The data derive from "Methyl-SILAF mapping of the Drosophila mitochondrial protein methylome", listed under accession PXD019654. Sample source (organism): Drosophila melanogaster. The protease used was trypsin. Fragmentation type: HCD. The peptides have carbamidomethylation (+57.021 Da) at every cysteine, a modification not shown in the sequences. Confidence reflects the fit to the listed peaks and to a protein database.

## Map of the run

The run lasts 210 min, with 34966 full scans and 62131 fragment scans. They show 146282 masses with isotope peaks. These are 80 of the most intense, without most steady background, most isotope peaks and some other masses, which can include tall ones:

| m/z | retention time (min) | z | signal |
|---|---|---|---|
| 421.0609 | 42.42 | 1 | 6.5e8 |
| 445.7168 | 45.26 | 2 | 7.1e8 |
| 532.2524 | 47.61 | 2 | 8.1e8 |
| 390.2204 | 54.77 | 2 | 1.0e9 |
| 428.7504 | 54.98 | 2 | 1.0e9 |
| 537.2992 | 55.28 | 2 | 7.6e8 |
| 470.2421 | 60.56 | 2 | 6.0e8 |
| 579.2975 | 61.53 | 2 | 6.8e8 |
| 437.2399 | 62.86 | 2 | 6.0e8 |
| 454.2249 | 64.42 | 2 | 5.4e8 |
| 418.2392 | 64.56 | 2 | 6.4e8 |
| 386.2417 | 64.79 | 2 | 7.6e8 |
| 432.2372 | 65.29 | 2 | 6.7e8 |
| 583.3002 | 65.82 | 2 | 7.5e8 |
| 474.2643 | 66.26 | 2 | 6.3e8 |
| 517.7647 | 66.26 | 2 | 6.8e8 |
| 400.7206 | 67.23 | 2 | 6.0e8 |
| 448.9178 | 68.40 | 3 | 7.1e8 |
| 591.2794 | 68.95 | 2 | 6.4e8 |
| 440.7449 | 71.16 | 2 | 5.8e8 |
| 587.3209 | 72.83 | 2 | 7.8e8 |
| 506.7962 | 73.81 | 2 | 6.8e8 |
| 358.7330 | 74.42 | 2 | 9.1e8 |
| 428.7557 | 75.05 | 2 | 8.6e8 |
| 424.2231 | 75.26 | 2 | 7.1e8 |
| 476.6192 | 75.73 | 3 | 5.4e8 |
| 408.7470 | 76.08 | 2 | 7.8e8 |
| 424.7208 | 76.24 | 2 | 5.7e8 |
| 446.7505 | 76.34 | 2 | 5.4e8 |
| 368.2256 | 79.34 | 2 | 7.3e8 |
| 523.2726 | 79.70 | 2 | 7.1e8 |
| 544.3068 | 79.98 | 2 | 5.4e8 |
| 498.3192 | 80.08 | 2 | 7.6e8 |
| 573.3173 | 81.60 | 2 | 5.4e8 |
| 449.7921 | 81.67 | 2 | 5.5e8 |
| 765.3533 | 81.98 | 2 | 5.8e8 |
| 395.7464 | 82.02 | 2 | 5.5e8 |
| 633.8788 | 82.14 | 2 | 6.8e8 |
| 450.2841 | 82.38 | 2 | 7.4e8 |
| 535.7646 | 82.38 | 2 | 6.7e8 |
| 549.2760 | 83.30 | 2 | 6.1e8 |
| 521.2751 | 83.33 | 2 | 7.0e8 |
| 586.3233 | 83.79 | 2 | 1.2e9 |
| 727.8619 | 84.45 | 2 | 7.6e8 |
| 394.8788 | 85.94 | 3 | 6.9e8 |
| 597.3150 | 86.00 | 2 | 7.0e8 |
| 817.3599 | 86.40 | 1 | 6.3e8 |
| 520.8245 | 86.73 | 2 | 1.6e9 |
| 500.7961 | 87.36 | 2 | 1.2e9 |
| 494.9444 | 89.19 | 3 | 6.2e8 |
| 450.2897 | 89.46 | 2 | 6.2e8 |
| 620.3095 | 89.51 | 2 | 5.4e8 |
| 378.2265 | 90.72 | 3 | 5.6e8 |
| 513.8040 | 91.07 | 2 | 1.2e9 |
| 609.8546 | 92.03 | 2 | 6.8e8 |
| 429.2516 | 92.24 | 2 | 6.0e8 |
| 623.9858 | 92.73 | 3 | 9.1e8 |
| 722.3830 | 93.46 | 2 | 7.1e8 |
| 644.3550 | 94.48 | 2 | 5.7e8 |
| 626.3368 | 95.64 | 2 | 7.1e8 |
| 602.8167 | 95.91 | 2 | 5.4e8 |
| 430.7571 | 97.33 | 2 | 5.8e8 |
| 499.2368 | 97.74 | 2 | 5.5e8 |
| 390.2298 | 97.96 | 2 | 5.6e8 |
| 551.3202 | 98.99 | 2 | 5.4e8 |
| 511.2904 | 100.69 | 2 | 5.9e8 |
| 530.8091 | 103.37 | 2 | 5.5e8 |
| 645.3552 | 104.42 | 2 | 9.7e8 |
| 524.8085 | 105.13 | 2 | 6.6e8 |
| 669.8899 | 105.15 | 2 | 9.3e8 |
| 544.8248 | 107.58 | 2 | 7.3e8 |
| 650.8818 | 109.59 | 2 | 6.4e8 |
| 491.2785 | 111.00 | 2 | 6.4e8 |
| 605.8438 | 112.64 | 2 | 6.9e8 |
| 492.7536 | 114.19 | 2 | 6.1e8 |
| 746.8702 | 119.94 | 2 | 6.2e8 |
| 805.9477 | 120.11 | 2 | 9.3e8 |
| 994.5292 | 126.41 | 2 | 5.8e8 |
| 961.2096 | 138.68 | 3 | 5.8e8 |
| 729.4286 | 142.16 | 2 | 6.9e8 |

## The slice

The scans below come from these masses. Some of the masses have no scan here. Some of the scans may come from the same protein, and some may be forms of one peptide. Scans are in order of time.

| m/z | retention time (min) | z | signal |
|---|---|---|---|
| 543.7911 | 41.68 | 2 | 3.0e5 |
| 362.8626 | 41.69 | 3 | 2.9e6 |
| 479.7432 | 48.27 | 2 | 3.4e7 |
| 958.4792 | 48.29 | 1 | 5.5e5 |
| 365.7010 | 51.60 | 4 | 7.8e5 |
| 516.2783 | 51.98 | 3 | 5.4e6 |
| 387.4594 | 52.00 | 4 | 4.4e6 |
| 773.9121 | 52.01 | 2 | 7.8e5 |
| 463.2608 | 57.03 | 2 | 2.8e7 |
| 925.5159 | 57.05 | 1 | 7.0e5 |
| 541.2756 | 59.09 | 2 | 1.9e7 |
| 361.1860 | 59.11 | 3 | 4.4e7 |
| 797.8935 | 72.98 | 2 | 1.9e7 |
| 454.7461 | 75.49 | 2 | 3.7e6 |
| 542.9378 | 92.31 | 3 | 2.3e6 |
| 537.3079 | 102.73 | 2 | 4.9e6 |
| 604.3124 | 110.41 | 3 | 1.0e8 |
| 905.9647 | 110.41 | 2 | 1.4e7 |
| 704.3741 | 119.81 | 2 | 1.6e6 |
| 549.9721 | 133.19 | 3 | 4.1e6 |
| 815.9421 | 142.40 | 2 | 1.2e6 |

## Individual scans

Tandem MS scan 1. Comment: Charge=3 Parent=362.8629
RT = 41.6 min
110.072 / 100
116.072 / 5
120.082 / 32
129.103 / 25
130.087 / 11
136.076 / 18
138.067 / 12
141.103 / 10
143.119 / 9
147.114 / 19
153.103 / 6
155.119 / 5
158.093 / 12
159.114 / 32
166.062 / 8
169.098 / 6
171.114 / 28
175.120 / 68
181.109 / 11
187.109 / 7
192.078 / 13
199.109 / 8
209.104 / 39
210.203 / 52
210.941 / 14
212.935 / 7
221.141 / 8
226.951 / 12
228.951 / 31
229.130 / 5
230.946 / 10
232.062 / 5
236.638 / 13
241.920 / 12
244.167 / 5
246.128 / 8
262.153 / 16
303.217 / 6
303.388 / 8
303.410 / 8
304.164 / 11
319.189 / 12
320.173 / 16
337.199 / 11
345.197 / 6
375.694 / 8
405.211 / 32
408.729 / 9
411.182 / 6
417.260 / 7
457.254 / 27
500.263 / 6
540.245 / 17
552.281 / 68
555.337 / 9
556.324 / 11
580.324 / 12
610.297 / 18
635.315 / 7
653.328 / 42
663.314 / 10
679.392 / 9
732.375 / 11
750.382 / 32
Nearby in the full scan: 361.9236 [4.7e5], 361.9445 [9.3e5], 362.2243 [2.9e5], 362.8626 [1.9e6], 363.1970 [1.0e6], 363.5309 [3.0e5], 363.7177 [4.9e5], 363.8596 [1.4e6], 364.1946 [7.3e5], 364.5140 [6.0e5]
Candidate: KAHPTFTER
Confidence: 99%
From: Delta-1-pyrroline-5-carboxylate synthase (P5CS, Q9VNW6)
Explained peaks:
y1: 175.120
y2: 304.164
y3: 405.211
y4: 552.281
y5: 653.328
y6: 750.382
y6++: 375.694
b3: 337.199
y1-NH3: 158.093
y5-H2O: 635.315
y6-H2O: 732.375
b3-H2O: 319.189
b3-NH3: 320.173
int PT-CO: 171.114
int AH-CO: 181.109
int PT: 199.109
int AH: 209.104
imm. H: 110.072
imm. F: 120.082

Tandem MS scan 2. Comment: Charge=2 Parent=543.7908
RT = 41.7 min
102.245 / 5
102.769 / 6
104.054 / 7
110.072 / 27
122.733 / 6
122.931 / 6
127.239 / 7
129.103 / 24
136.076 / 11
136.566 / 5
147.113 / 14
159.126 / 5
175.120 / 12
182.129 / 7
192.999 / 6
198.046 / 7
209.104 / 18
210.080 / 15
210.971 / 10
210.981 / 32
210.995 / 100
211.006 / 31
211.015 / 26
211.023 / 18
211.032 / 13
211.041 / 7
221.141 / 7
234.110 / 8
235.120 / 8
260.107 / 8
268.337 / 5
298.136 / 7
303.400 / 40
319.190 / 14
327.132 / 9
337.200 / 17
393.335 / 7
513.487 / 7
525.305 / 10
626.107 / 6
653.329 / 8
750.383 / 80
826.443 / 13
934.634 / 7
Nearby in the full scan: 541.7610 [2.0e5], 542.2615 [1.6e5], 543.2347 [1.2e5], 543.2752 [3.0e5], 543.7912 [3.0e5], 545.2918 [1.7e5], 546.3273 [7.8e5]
The same neutral mass as scan 1, in a different charge state and at about the same time. Recurring here: scan 1's b3, y1, y5 and y6.
Candidate: KAHPTFTER
Confidence: 60%
Not ruled out: none of these 40%
From: Delta-1-pyrroline-5-carboxylate synthase (P5CS, Q9VNW6), if the peptide is right
Explained peaks:
y1: 175.120
y5: 653.329
y6: 750.383
b3: 337.200
b2-H2O: 182.129
b3-H2O: 319.190
imm. H: 110.072

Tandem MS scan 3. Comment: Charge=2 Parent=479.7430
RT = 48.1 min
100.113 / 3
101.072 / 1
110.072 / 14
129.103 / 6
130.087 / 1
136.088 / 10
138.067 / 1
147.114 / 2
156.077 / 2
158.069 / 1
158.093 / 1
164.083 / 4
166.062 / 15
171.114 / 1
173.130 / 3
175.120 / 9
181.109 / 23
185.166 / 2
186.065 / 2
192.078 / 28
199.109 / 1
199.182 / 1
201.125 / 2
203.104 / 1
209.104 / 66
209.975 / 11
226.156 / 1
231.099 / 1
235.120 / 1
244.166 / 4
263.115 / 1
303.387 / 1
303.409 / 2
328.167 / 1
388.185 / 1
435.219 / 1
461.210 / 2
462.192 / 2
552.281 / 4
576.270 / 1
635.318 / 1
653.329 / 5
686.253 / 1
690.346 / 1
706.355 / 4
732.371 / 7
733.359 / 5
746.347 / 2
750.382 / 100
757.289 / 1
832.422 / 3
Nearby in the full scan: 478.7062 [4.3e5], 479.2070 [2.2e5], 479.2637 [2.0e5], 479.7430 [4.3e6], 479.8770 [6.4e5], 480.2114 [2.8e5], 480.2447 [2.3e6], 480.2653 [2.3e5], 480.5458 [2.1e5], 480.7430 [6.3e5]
Against scan 1, this peptide measures about 128.10 Da lighter. The peaks in common include that scan's y1, y4, y5 and y6. Moved by the same mass: scan 1's b3 to 209.104 (b2 here).
Candidate: AHPTFTER
Confidence: 99%
From: Delta-1-pyrroline-5-carboxylate synthase (P5CS, Q9VNW6)
Explained peaks:
y1: 175.120
y4: 552.281
y5: 653.329
y6: 750.382
b2: 209.104
b6++: 328.167
y1-NH3: 158.093
y3-NH3: 388.185
y5-H2O: 635.318
y6-H2O: 732.371
y6-NH3: 733.359
y7-H2O++: 435.219
a2: 181.109
int PT-CO: 171.114
int PT: 199.109
int TE-CO: 203.104
int TE: 231.099
int HP: 235.120
int PTFTE: 576.270
imm. H: 110.072

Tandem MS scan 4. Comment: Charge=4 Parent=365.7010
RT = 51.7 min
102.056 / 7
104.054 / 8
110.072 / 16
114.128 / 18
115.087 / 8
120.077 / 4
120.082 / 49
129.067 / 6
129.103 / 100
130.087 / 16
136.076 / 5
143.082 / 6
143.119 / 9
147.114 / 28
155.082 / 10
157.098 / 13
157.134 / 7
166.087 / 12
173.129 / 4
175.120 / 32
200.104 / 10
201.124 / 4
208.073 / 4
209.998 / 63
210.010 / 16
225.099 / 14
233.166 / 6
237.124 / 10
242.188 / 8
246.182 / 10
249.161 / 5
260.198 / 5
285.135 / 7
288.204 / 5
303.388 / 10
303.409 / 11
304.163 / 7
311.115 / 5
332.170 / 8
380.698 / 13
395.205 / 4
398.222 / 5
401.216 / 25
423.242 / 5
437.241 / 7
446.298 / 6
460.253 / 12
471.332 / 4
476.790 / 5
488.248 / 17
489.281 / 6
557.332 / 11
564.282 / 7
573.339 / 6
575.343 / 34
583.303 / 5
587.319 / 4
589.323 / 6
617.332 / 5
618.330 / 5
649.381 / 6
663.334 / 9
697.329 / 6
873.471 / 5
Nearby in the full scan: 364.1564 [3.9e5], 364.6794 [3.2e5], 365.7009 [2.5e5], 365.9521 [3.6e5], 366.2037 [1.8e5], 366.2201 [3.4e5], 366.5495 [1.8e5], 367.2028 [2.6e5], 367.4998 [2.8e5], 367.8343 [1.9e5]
Candidate: SHGPRQPLVSPER
Confidence: 99%
From: Delta-1-pyrroline-5-carboxylate synthase (P5CS, Q9VNW6)
Explained peaks:
y1: 175.120
y2: 304.163
y3: 401.216
y4: 488.248
y5: 587.319
b2: 225.099
b6: 663.334
b6++: 332.170
b7++: 380.698
b8: 873.471
b8++: 437.241
imm. E: 102.056
imm. H: 110.072

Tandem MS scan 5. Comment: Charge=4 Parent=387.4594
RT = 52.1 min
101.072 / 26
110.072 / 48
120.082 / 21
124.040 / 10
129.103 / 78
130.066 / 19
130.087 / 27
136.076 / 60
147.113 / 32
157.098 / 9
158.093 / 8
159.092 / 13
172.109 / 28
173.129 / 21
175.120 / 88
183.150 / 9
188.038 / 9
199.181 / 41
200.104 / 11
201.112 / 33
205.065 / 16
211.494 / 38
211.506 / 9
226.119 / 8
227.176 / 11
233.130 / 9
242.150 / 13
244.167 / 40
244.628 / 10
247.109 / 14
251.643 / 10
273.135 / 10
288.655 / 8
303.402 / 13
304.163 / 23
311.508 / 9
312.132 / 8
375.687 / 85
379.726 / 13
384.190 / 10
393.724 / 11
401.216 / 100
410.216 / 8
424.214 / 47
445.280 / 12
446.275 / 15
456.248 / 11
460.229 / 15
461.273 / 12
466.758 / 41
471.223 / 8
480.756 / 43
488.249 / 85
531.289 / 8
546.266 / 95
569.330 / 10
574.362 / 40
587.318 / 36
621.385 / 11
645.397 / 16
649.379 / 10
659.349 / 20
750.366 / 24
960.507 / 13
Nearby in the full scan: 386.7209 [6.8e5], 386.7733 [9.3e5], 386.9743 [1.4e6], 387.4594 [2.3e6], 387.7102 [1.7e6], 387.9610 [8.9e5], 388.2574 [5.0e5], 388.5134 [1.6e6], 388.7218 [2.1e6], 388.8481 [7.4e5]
Compared with scan 4, this peptide measures about 87.03 Da heavier. The peaks in common include that scan's y1, y2, y3, y4 and y5. Moved by the same mass, divided by the ion's charge: scan 4's b2 to 312.132 (b3 here), b6 to 750.366 (b7 here), b6++ to 375.687 (b7++ here), b7++ to 424.214 (b8++ here), b8 to 960.507 (b9 here).
Candidate: SSHGPRQPLVSPER
Confidence: 99%
From: Delta-1-pyrroline-5-carboxylate synthase (P5CS, Q9VNW6)
Explained peaks:
y1: 175.120
y2: 304.163
y3: 401.216
y3++: 201.112
y4: 488.249
y4++: 244.628
y5: 587.318
b3: 312.132
b7: 750.366
b7++: 375.687
b8++: 424.214
b9: 960.507
b9++: 480.756
y1-NH3: 158.093
y3-NH3: 384.190
y4-NH3: 471.223
int QP: 226.119
imm. Q: 101.072
imm. H: 110.072

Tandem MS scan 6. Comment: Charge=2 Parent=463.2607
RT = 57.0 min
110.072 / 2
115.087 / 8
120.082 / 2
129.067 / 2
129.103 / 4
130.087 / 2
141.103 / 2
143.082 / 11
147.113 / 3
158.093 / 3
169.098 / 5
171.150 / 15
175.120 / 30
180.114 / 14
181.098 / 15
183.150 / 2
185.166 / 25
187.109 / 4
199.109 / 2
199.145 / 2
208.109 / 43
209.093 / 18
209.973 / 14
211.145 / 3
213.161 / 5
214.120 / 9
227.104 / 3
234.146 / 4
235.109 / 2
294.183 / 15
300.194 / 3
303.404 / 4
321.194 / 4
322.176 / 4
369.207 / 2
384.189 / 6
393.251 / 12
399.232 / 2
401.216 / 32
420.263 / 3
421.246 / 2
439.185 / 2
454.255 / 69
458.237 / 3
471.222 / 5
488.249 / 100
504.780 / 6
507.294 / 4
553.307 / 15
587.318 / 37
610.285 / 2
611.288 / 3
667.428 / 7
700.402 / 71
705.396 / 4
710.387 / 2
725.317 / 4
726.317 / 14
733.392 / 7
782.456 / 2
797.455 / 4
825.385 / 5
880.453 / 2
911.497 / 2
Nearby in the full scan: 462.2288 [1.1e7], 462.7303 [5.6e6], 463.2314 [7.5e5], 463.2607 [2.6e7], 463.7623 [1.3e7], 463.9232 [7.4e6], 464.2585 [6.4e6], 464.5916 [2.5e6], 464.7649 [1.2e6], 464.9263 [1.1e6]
Compared with scan 4, this peptide measures about 534.27 Da lighter. The peaks in common include scan 4's y1, y3, y4 and y5.
Candidate: QPLVSPER
Confidence: 99%
From: Delta-1-pyrroline-5-carboxylate synthase (P5CS, Q9VNW6)
Explained peaks:
y1: 175.120
y3: 401.216
y4: 488.249
y5: 587.318
y6: 700.402
y7: 797.455
y7++: 399.232
y1-NH3: 158.093
y3-NH3: 384.189
y4-NH3: 471.222
b2-H2O: 208.109
b2-NH3: 209.093
b3-H2O: 321.194
b3-NH3: 322.176
b4-H2O: 420.263
b4-NH3: 421.246
b5-H2O: 507.294
b7-H2O: 733.392
parent-H2O++: 454.255
int VS-H2O: 169.098
int PL-CO: 183.150
int LV-CO: 185.166
int VS: 187.109
int PE-CO: 199.109
int PL: 211.145
int LV: 213.161
int PE: 227.104
int LVS: 300.194

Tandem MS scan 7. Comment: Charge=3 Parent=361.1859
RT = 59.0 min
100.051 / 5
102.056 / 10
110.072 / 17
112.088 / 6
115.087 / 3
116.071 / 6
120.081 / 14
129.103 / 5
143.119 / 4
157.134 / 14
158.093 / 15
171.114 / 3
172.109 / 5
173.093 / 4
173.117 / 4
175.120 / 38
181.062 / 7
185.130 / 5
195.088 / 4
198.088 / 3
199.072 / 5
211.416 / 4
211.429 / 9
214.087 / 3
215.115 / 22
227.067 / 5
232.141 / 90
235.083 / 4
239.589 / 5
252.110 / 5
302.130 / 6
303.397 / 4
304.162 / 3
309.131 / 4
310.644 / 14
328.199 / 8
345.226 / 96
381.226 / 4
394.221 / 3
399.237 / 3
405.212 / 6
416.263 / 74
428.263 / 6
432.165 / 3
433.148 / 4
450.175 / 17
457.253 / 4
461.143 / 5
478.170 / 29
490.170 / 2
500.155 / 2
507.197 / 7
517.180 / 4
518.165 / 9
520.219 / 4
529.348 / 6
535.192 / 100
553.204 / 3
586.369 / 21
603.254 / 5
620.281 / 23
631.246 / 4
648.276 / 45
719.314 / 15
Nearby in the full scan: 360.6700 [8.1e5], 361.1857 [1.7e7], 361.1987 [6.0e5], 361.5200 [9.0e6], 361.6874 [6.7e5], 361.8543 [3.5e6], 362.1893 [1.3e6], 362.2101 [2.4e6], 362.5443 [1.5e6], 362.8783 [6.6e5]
Candidate: EDNHGLALGR
Confidence: 99%
From: Delta-1-pyrroline-5-carboxylate synthase (P5CS, Q9VNW6)
Explained peaks:
y1: 175.120
y2: 232.141
y3: 345.226
y3++: 173.117
y4: 416.263
y5: 529.348
y6: 586.369
b5: 553.204
y1-NH3: 158.093
y2-NH3: 215.115
y3-NH3: 328.199
y4-NH3: 399.237
b2-H2O: 227.067
b4-H2O: 478.170
b4-H2O++: 239.589
b5-H2O: 535.192
b6-H2O: 648.276
b7-H2O: 719.314
a1: 102.056
int GL-CO: 143.119
int LA-CO: 157.134
int GL: 171.114
int LA: 185.130
int HG: 195.088
int NH: 252.110
int NHG: 309.131
imm. H: 110.072
imm. R-NH3: 112.088

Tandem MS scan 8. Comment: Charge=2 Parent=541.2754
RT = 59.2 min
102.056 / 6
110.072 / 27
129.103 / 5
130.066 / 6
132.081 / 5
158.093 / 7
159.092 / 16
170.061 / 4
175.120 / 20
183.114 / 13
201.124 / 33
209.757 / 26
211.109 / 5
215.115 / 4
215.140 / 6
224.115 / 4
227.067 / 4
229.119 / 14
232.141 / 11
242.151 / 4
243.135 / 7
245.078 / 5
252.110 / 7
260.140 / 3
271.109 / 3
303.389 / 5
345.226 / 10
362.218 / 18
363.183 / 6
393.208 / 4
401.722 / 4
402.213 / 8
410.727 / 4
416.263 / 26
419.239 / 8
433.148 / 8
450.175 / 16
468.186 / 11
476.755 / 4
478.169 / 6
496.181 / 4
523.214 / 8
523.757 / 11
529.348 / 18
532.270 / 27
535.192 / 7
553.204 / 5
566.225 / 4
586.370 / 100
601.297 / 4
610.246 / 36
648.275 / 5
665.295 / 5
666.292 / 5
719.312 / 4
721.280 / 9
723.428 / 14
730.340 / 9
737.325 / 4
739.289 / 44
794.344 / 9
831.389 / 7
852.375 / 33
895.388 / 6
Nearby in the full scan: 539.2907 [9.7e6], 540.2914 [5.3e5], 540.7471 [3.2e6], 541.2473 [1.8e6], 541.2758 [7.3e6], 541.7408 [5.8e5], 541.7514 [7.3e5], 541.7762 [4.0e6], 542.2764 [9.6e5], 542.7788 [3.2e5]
The same neutral mass as scan 7, in a different charge state and at about the same time. Shared peaks include that scan's b5, y1, y2, y3, y4, y5 and y6.
Candidate: EDNHGLALGR
Confidence: 99%
From: Delta-1-pyrroline-5-carboxylate synthase (P5CS, Q9VNW6)
Explained peaks:
y1: 175.120
y2: 232.141
y3: 345.226
y4: 416.263
y5: 529.348
y6: 586.370
y7: 723.428
y7++: 362.218
y8++: 419.239
y9++: 476.755
b2: 245.078
b4: 496.181
b5: 553.204
b6: 666.292
b7: 737.325
y1-NH3: 158.093
y2-NH3: 215.115
y8-NH3++: 410.727
b2-H2O: 227.067
b4-H2O: 478.169
b5-H2O: 535.192
b6-H2O: 648.275
b7-H2O: 719.312
a1: 102.056
a4: 468.186
parent-H2O++: 532.270
int NH-CO: 224.115
int GLA: 242.151
int NH: 252.110
imm. H: 110.072
Probably co-isolated: WTEVDM(+15.99)ER (2+), giving y4 566.225, y5 665.295, y6 794.344, y7 895.388

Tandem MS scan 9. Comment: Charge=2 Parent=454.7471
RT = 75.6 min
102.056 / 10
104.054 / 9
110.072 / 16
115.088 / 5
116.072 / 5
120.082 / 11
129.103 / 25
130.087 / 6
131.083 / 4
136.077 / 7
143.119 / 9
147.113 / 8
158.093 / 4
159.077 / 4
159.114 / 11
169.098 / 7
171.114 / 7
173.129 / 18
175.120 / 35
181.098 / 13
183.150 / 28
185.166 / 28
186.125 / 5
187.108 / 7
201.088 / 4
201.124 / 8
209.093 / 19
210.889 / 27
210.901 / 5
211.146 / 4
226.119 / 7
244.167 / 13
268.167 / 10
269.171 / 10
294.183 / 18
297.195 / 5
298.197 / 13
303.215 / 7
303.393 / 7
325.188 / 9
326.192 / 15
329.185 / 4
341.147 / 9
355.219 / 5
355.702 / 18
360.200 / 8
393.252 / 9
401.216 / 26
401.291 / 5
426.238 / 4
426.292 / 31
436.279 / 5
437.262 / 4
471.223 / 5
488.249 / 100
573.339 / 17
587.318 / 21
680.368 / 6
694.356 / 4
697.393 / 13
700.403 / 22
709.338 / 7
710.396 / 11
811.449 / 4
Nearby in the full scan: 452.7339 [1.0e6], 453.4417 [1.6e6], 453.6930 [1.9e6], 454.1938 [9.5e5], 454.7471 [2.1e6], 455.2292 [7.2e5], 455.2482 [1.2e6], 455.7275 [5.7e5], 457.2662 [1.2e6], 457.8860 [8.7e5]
Against scan 6, the neutral mass is about 17.03 Da lighter. Recurring here: scan 6's y1, y3, y4, y5 and y6.
Candidate: (-17.03)-QPLVSPER
Confidence: 99%
From: Delta-1-pyrroline-5-carboxylate synthase (P5CS, Q9VNW6)
Explained peaks:
y1: 175.120
y3: 401.216
y4: 488.249
y5: 587.318
y6: 700.403
b2: 209.093
y1-NH3: 158.093
y4-NH3: 471.223
a2: 181.098
a3: 294.183
imm. E: 102.056

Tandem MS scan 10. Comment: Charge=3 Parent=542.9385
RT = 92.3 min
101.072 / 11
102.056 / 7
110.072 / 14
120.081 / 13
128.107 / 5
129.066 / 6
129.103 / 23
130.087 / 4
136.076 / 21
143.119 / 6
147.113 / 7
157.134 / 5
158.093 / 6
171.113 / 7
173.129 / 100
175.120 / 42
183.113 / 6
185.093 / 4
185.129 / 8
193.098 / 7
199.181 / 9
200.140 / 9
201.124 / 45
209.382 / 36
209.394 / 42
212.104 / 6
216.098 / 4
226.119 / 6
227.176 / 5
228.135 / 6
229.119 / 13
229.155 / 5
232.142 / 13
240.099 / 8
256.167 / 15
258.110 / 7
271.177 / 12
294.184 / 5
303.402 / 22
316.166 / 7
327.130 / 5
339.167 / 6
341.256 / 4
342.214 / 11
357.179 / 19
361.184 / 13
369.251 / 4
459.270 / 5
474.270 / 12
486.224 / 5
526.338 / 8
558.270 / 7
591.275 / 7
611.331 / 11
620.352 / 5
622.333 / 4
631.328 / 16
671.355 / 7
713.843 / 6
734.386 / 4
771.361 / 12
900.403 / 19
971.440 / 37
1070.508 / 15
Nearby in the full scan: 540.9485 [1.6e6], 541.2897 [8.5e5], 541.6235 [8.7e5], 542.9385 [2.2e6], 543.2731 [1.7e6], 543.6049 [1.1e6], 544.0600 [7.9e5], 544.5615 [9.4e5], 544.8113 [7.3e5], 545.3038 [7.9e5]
Candidate: SIVEQVAECHLEGR
Confidence: 99%
From: Delta-1-pyrroline-5-carboxylate synthase (P5CS, Q9VNW6)
Explained peaks:
y1: 175.120
y2: 232.142
y3: 361.184
y4: 474.270
y5: 611.331
y6: 771.361
y7: 900.403
y8: 971.440
y8++: 486.224
y9: 1070.508
y12++: 713.843
b2: 201.124
y1-NH3: 158.093
y10-NH3++: 591.275
b2-H2O: 183.113
a2: 173.129
int VA-CO: 143.119
int VA: 171.113
int QV-CO: 200.140
int QV: 228.135
int VE: 229.119
int EQ-H2O: 240.099
int EQ: 258.110
int VEQ-H2O: 339.167
int VEQ: 357.179
imm. Q: 101.072
imm. E: 102.056
imm. H: 110.072

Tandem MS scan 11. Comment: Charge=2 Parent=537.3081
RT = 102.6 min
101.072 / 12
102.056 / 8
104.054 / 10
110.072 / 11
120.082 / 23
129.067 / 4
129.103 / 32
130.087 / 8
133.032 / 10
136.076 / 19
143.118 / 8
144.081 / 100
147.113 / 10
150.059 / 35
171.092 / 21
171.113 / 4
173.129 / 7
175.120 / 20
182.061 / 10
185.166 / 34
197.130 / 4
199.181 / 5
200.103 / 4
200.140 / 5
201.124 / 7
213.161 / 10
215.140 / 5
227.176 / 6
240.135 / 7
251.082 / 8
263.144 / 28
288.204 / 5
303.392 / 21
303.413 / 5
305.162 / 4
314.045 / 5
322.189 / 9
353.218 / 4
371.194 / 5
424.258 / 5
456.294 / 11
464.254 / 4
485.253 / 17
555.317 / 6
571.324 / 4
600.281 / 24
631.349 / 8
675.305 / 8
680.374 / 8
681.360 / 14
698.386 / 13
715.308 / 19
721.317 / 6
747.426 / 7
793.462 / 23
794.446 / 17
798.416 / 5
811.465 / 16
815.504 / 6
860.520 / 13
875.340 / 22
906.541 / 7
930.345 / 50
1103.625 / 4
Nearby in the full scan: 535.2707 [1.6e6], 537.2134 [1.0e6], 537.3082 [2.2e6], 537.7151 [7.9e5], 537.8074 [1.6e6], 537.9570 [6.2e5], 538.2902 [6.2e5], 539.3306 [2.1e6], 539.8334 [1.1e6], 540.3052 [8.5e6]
Candidate: QKLAQELLM
Confidence: 80%
Not ruled out: none of these 20%
From: Delta-1-pyrroline-5-carboxylate synthase (P5CS, Q9VNW6), if the peptide is right
Explained peaks:
y1: 150.059
y2: 263.144
b6: 698.386
b7: 811.465
b2-NH3: 240.135
b3-NH3: 353.218
b4-NH3: 424.258
b6-H2O: 680.374
b6-NH3: 681.360
b7-H2O: 793.462
b7-NH3: 794.446
b8-H2O: 906.541
a1: 101.072
int QEL: 371.194
imm. E: 102.056
imm. M: 104.054

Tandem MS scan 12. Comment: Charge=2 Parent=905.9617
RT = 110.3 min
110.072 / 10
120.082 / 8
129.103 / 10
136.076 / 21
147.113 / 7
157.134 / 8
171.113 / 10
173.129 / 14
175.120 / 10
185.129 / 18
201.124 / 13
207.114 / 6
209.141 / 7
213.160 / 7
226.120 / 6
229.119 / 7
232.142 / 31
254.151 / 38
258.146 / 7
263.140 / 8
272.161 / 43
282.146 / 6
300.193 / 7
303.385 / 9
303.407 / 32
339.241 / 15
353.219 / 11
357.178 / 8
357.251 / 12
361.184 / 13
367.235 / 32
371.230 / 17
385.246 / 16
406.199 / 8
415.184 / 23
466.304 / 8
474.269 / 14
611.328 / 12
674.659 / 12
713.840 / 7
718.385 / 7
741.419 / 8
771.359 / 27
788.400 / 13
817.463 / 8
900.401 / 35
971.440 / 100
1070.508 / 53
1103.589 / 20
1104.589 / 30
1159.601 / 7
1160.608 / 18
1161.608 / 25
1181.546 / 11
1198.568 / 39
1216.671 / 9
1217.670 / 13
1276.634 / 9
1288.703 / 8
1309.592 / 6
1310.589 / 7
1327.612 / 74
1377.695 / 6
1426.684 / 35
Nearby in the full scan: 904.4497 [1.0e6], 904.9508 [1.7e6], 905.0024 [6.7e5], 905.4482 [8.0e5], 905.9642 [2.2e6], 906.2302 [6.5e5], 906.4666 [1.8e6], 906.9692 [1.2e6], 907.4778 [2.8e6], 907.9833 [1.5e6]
Relative to scan 10, the neutral mass is about 184.12 Da heavier. The peaks in common include that scan's y3, y4, y5, y6, y7, y8, y9 and y12++. Shifted by that mass: scan 10's b2 to 385.246 (b4 here).
Candidate: LASIVEQVAECHLEGR
Confidence: 99%
From: Delta-1-pyrroline-5-carboxylate synthase (P5CS, Q9VNW6)
Explained peaks:
y1: 175.120
y2: 232.142
y3: 361.184
y4: 474.269
y5: 611.328
y6: 771.359
y7: 900.401
y8: 971.440
y9: 1070.508
y10: 1198.568
y11: 1327.612
y12: 1426.684
y12++: 713.840
b2: 185.129
b3: 272.161
b4: 385.246
b7: 741.419
y10-NH3: 1181.546
y11-H2O: 1309.592
y11-NH3: 1310.589
b3-H2O: 254.151
b4-H2O: 367.235
b5-H2O: 466.304
a2: 157.134
a4: 357.251
int VA: 171.113
int SI-CO: 173.129
int SI: 201.124
int IV: 213.160
int VE: 229.119
int SIV: 300.193
int VEQ: 357.178
int ASIV: 371.230
imm. H: 110.072

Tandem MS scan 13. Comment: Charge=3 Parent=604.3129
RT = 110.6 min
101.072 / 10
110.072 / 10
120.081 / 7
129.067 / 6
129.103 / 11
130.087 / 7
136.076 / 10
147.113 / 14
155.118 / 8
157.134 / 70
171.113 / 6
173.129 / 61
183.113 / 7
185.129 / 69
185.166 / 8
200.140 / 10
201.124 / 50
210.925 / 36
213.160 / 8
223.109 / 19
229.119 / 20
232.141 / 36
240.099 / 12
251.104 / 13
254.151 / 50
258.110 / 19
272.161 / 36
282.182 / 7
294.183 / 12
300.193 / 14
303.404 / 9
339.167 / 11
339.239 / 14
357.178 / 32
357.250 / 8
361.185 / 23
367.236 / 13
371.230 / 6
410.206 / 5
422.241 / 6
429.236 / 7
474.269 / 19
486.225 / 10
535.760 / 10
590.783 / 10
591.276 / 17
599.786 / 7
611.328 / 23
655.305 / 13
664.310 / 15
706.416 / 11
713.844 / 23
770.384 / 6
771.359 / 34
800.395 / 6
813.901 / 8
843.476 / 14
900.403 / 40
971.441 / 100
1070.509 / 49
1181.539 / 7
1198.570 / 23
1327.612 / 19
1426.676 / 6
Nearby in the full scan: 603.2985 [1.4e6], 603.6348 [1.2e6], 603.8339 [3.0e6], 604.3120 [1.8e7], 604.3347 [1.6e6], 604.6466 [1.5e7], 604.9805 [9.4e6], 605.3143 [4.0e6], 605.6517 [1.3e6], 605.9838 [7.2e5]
Same neutral mass as scan 12, at another charge and at about the same time. The peaks in common include scan 12's y6, y7, y8, y9, y10, y11, y12 and y12++.
Candidate: LASIVEQVAECHLEGR
Confidence: 99%
From: Delta-1-pyrroline-5-carboxylate synthase (P5CS, Q9VNW6)
Explained peaks:
y2: 232.141
y3: 361.185
y4: 474.269
y5: 611.328
y6: 771.359
y7: 900.403
y8: 971.441
y8++: 486.225
y9: 1070.509
y9++: 535.760
y10: 1198.570
y10++: 599.786
y11: 1327.612
y11++: 664.310
y12: 1426.676
y12++: 713.844
y13++: 770.384
y14++: 813.901
b2: 185.129
b3: 272.161
y10-NH3: 1181.539
y10-H2O++: 590.783
y10-NH3++: 591.276
y11-H2O++: 655.305
b3-H2O: 254.151
b4-H2O: 367.236
a2: 157.134
int VA: 171.113
int SI-CO: 173.129
int SI-H2O: 183.113
int IV-CO: 185.166
int SI: 201.124
int IV: 213.160
int VE: 229.119
int EQ-H2O: 240.099
int EQ: 258.110
int SIV-H2O: 282.182
int SIV: 300.193
int VEQ-H2O: 339.167
int VEQ: 357.178
int ASIV: 371.230
int SIVE: 429.236
imm. Q: 101.072
imm. H: 110.072

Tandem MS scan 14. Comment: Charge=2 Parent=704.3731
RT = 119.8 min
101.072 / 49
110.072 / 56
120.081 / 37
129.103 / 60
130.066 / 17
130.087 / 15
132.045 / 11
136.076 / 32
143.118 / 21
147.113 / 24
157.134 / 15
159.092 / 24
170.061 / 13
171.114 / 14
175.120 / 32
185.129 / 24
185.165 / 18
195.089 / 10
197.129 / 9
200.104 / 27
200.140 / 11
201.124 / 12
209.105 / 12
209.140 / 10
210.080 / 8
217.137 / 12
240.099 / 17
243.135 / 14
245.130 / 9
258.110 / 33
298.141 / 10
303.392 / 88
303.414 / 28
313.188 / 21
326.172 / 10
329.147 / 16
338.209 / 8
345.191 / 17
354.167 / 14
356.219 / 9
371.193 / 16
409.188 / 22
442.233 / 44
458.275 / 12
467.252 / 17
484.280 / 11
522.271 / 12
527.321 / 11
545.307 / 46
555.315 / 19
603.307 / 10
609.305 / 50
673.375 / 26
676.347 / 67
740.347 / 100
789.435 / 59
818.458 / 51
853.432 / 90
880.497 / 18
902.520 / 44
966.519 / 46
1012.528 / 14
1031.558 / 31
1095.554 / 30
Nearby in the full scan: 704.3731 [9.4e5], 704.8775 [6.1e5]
Candidate: LAQELLMSLSM(+15.99)R
Confidence: 99%
From: Delta-1-pyrroline-5-carboxylate synthase (P5CS, Q9VNW6)
Explained peaks:
y1: 175.120
y3: 409.188
y4: 522.271
y5: 609.305
y6: 740.347
y7: 853.432
y8: 966.519
y9: 1095.554
b2: 185.129
b3: 313.188
b4: 442.233
b5: 555.315
y3-CH4SO: 345.191
y4-CH4SO: 458.275
y5-CH4SO: 545.307
y6-CH4SO: 676.347
y7-CH4SO: 789.435
y8-CH4SO: 902.520
y9-CH4SO: 1031.558
y10-H2O++: 603.307
a2: 157.134
a5: 527.321
int AQE: 329.147
int ELL-H2O: 338.209
int ELL: 356.219
int QEL: 371.193
int QELL: 484.280
imm. Q: 101.072

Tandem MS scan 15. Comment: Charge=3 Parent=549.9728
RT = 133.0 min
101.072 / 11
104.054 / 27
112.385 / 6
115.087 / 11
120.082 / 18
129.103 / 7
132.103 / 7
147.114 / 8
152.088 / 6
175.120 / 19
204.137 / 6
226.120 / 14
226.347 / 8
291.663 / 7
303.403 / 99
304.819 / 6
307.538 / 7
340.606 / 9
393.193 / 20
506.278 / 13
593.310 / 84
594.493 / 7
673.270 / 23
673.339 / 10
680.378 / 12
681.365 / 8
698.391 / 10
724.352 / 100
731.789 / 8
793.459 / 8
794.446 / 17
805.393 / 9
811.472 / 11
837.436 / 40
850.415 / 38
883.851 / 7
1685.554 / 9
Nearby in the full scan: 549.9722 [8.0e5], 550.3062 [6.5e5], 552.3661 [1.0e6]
Candidate: QKLAQELLMSLSMR
Confidence: 99%
From: Delta-1-pyrroline-5-carboxylate synthase (P5CS, Q9VNW6)
Explained peaks:
y1: 175.120
y3: 393.193
y4: 506.278
y5: 593.310
y6: 724.352
y7: 837.436
b6: 698.391
b7: 811.472
b6-H2O: 680.378
b6-NH3: 681.365
b7-H2O: 793.459
b7-NH3: 794.446
a1: 101.072
imm. M: 104.054

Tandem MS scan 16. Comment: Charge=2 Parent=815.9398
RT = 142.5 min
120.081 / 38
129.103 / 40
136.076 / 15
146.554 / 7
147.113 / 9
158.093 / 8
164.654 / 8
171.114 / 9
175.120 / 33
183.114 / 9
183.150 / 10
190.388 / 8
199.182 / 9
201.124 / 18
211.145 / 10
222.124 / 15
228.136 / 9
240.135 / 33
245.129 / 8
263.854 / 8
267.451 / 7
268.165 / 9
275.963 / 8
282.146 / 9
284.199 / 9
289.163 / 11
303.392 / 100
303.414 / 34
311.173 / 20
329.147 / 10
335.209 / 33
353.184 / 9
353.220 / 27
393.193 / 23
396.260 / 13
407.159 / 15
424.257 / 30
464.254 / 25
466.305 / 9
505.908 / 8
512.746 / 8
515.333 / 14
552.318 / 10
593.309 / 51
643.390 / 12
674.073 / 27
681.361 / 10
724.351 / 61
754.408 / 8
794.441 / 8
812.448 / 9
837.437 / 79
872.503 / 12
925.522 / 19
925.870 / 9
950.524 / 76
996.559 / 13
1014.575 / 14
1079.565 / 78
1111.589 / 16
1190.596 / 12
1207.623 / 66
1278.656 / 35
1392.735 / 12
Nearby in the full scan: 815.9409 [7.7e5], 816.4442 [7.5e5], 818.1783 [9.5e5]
Against scan 15, this peptide measures about 17.03 Da lighter. Shared peaks include that scan's y1, y3, y5, y6 and y7. Moved by the same mass: that scan's b6 to 681.361, b7 to 794.441.
Candidate: (-17.03)-QKLAQELLMSLSMR
Confidence: 99%
From: Delta-1-pyrroline-5-carboxylate synthase (P5CS, Q9VNW6)
Explained peaks:
y1: 175.120
y3: 393.193
y5: 593.309
y6: 724.351
y7: 837.437
y8: 950.524
y9: 1079.565
y10: 1207.623
y11: 1278.656
b2: 240.135
b3: 353.220
b4: 424.257
b5: 552.318
b6: 681.361
b7: 794.441
y1-NH3: 158.093
y10-NH3: 1190.596
b2-H2O: 222.124
b3-H2O: 335.209
a4: 396.260
int SL-H2O: 183.114
int SL: 201.124
int AQE: 329.147

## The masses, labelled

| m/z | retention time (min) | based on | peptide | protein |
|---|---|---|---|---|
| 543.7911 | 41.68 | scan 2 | KAHPTFTER (uncertain) | P5CS, if the peptide is right |
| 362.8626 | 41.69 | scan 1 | KAHPTFTER | P5CS |
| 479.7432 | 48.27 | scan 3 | AHPTFTER | P5CS |
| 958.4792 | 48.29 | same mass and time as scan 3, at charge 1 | AHPTFTER | P5CS |
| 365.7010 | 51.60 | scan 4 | SHGPRQPLVSPER | P5CS |
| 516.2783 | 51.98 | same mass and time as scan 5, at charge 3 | SSHGPRQPLVSPER | P5CS |
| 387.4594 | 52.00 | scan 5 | SSHGPRQPLVSPER | P5CS |
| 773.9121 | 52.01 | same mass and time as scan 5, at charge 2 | SSHGPRQPLVSPER | P5CS |
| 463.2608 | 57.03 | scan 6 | QPLVSPER | P5CS |
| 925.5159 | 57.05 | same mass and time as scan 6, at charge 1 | QPLVSPER | P5CS |
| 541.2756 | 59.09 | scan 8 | EDNHGLALGR | P5CS |
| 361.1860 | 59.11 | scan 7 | EDNHGLALGR | P5CS |
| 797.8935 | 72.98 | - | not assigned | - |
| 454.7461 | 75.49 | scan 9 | (-17.03)-QPLVSPER | P5CS |
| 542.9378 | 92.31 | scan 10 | SIVEQVAECHLEGR | P5CS |
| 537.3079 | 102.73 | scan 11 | QKLAQELLM (uncertain) | P5CS, if the peptide is right |
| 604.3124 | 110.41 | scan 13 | LASIVEQVAECHLEGR | P5CS |
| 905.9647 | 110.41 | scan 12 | LASIVEQVAECHLEGR | P5CS |
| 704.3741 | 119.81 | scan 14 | LAQELLMSLSM(+15.99)R | P5CS |
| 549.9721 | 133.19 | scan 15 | QKLAQELLMSLSMR | P5CS |
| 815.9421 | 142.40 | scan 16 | (-17.03)-QKLAQELLMSLSMR | P5CS |

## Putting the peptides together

- Scans 1, 3, 4, 5, 6, 7, 8, 9, 10, 12, 13, 14, 15 and 16: 10 peptides of Delta-1-pyrroline-5-carboxylate synthase (P5CS, Q9VNW6). These scans cover residues 25-38, 42-50, 71-96 and 111-124 of its 776 residues. Scans 2 and 11 may belong here too.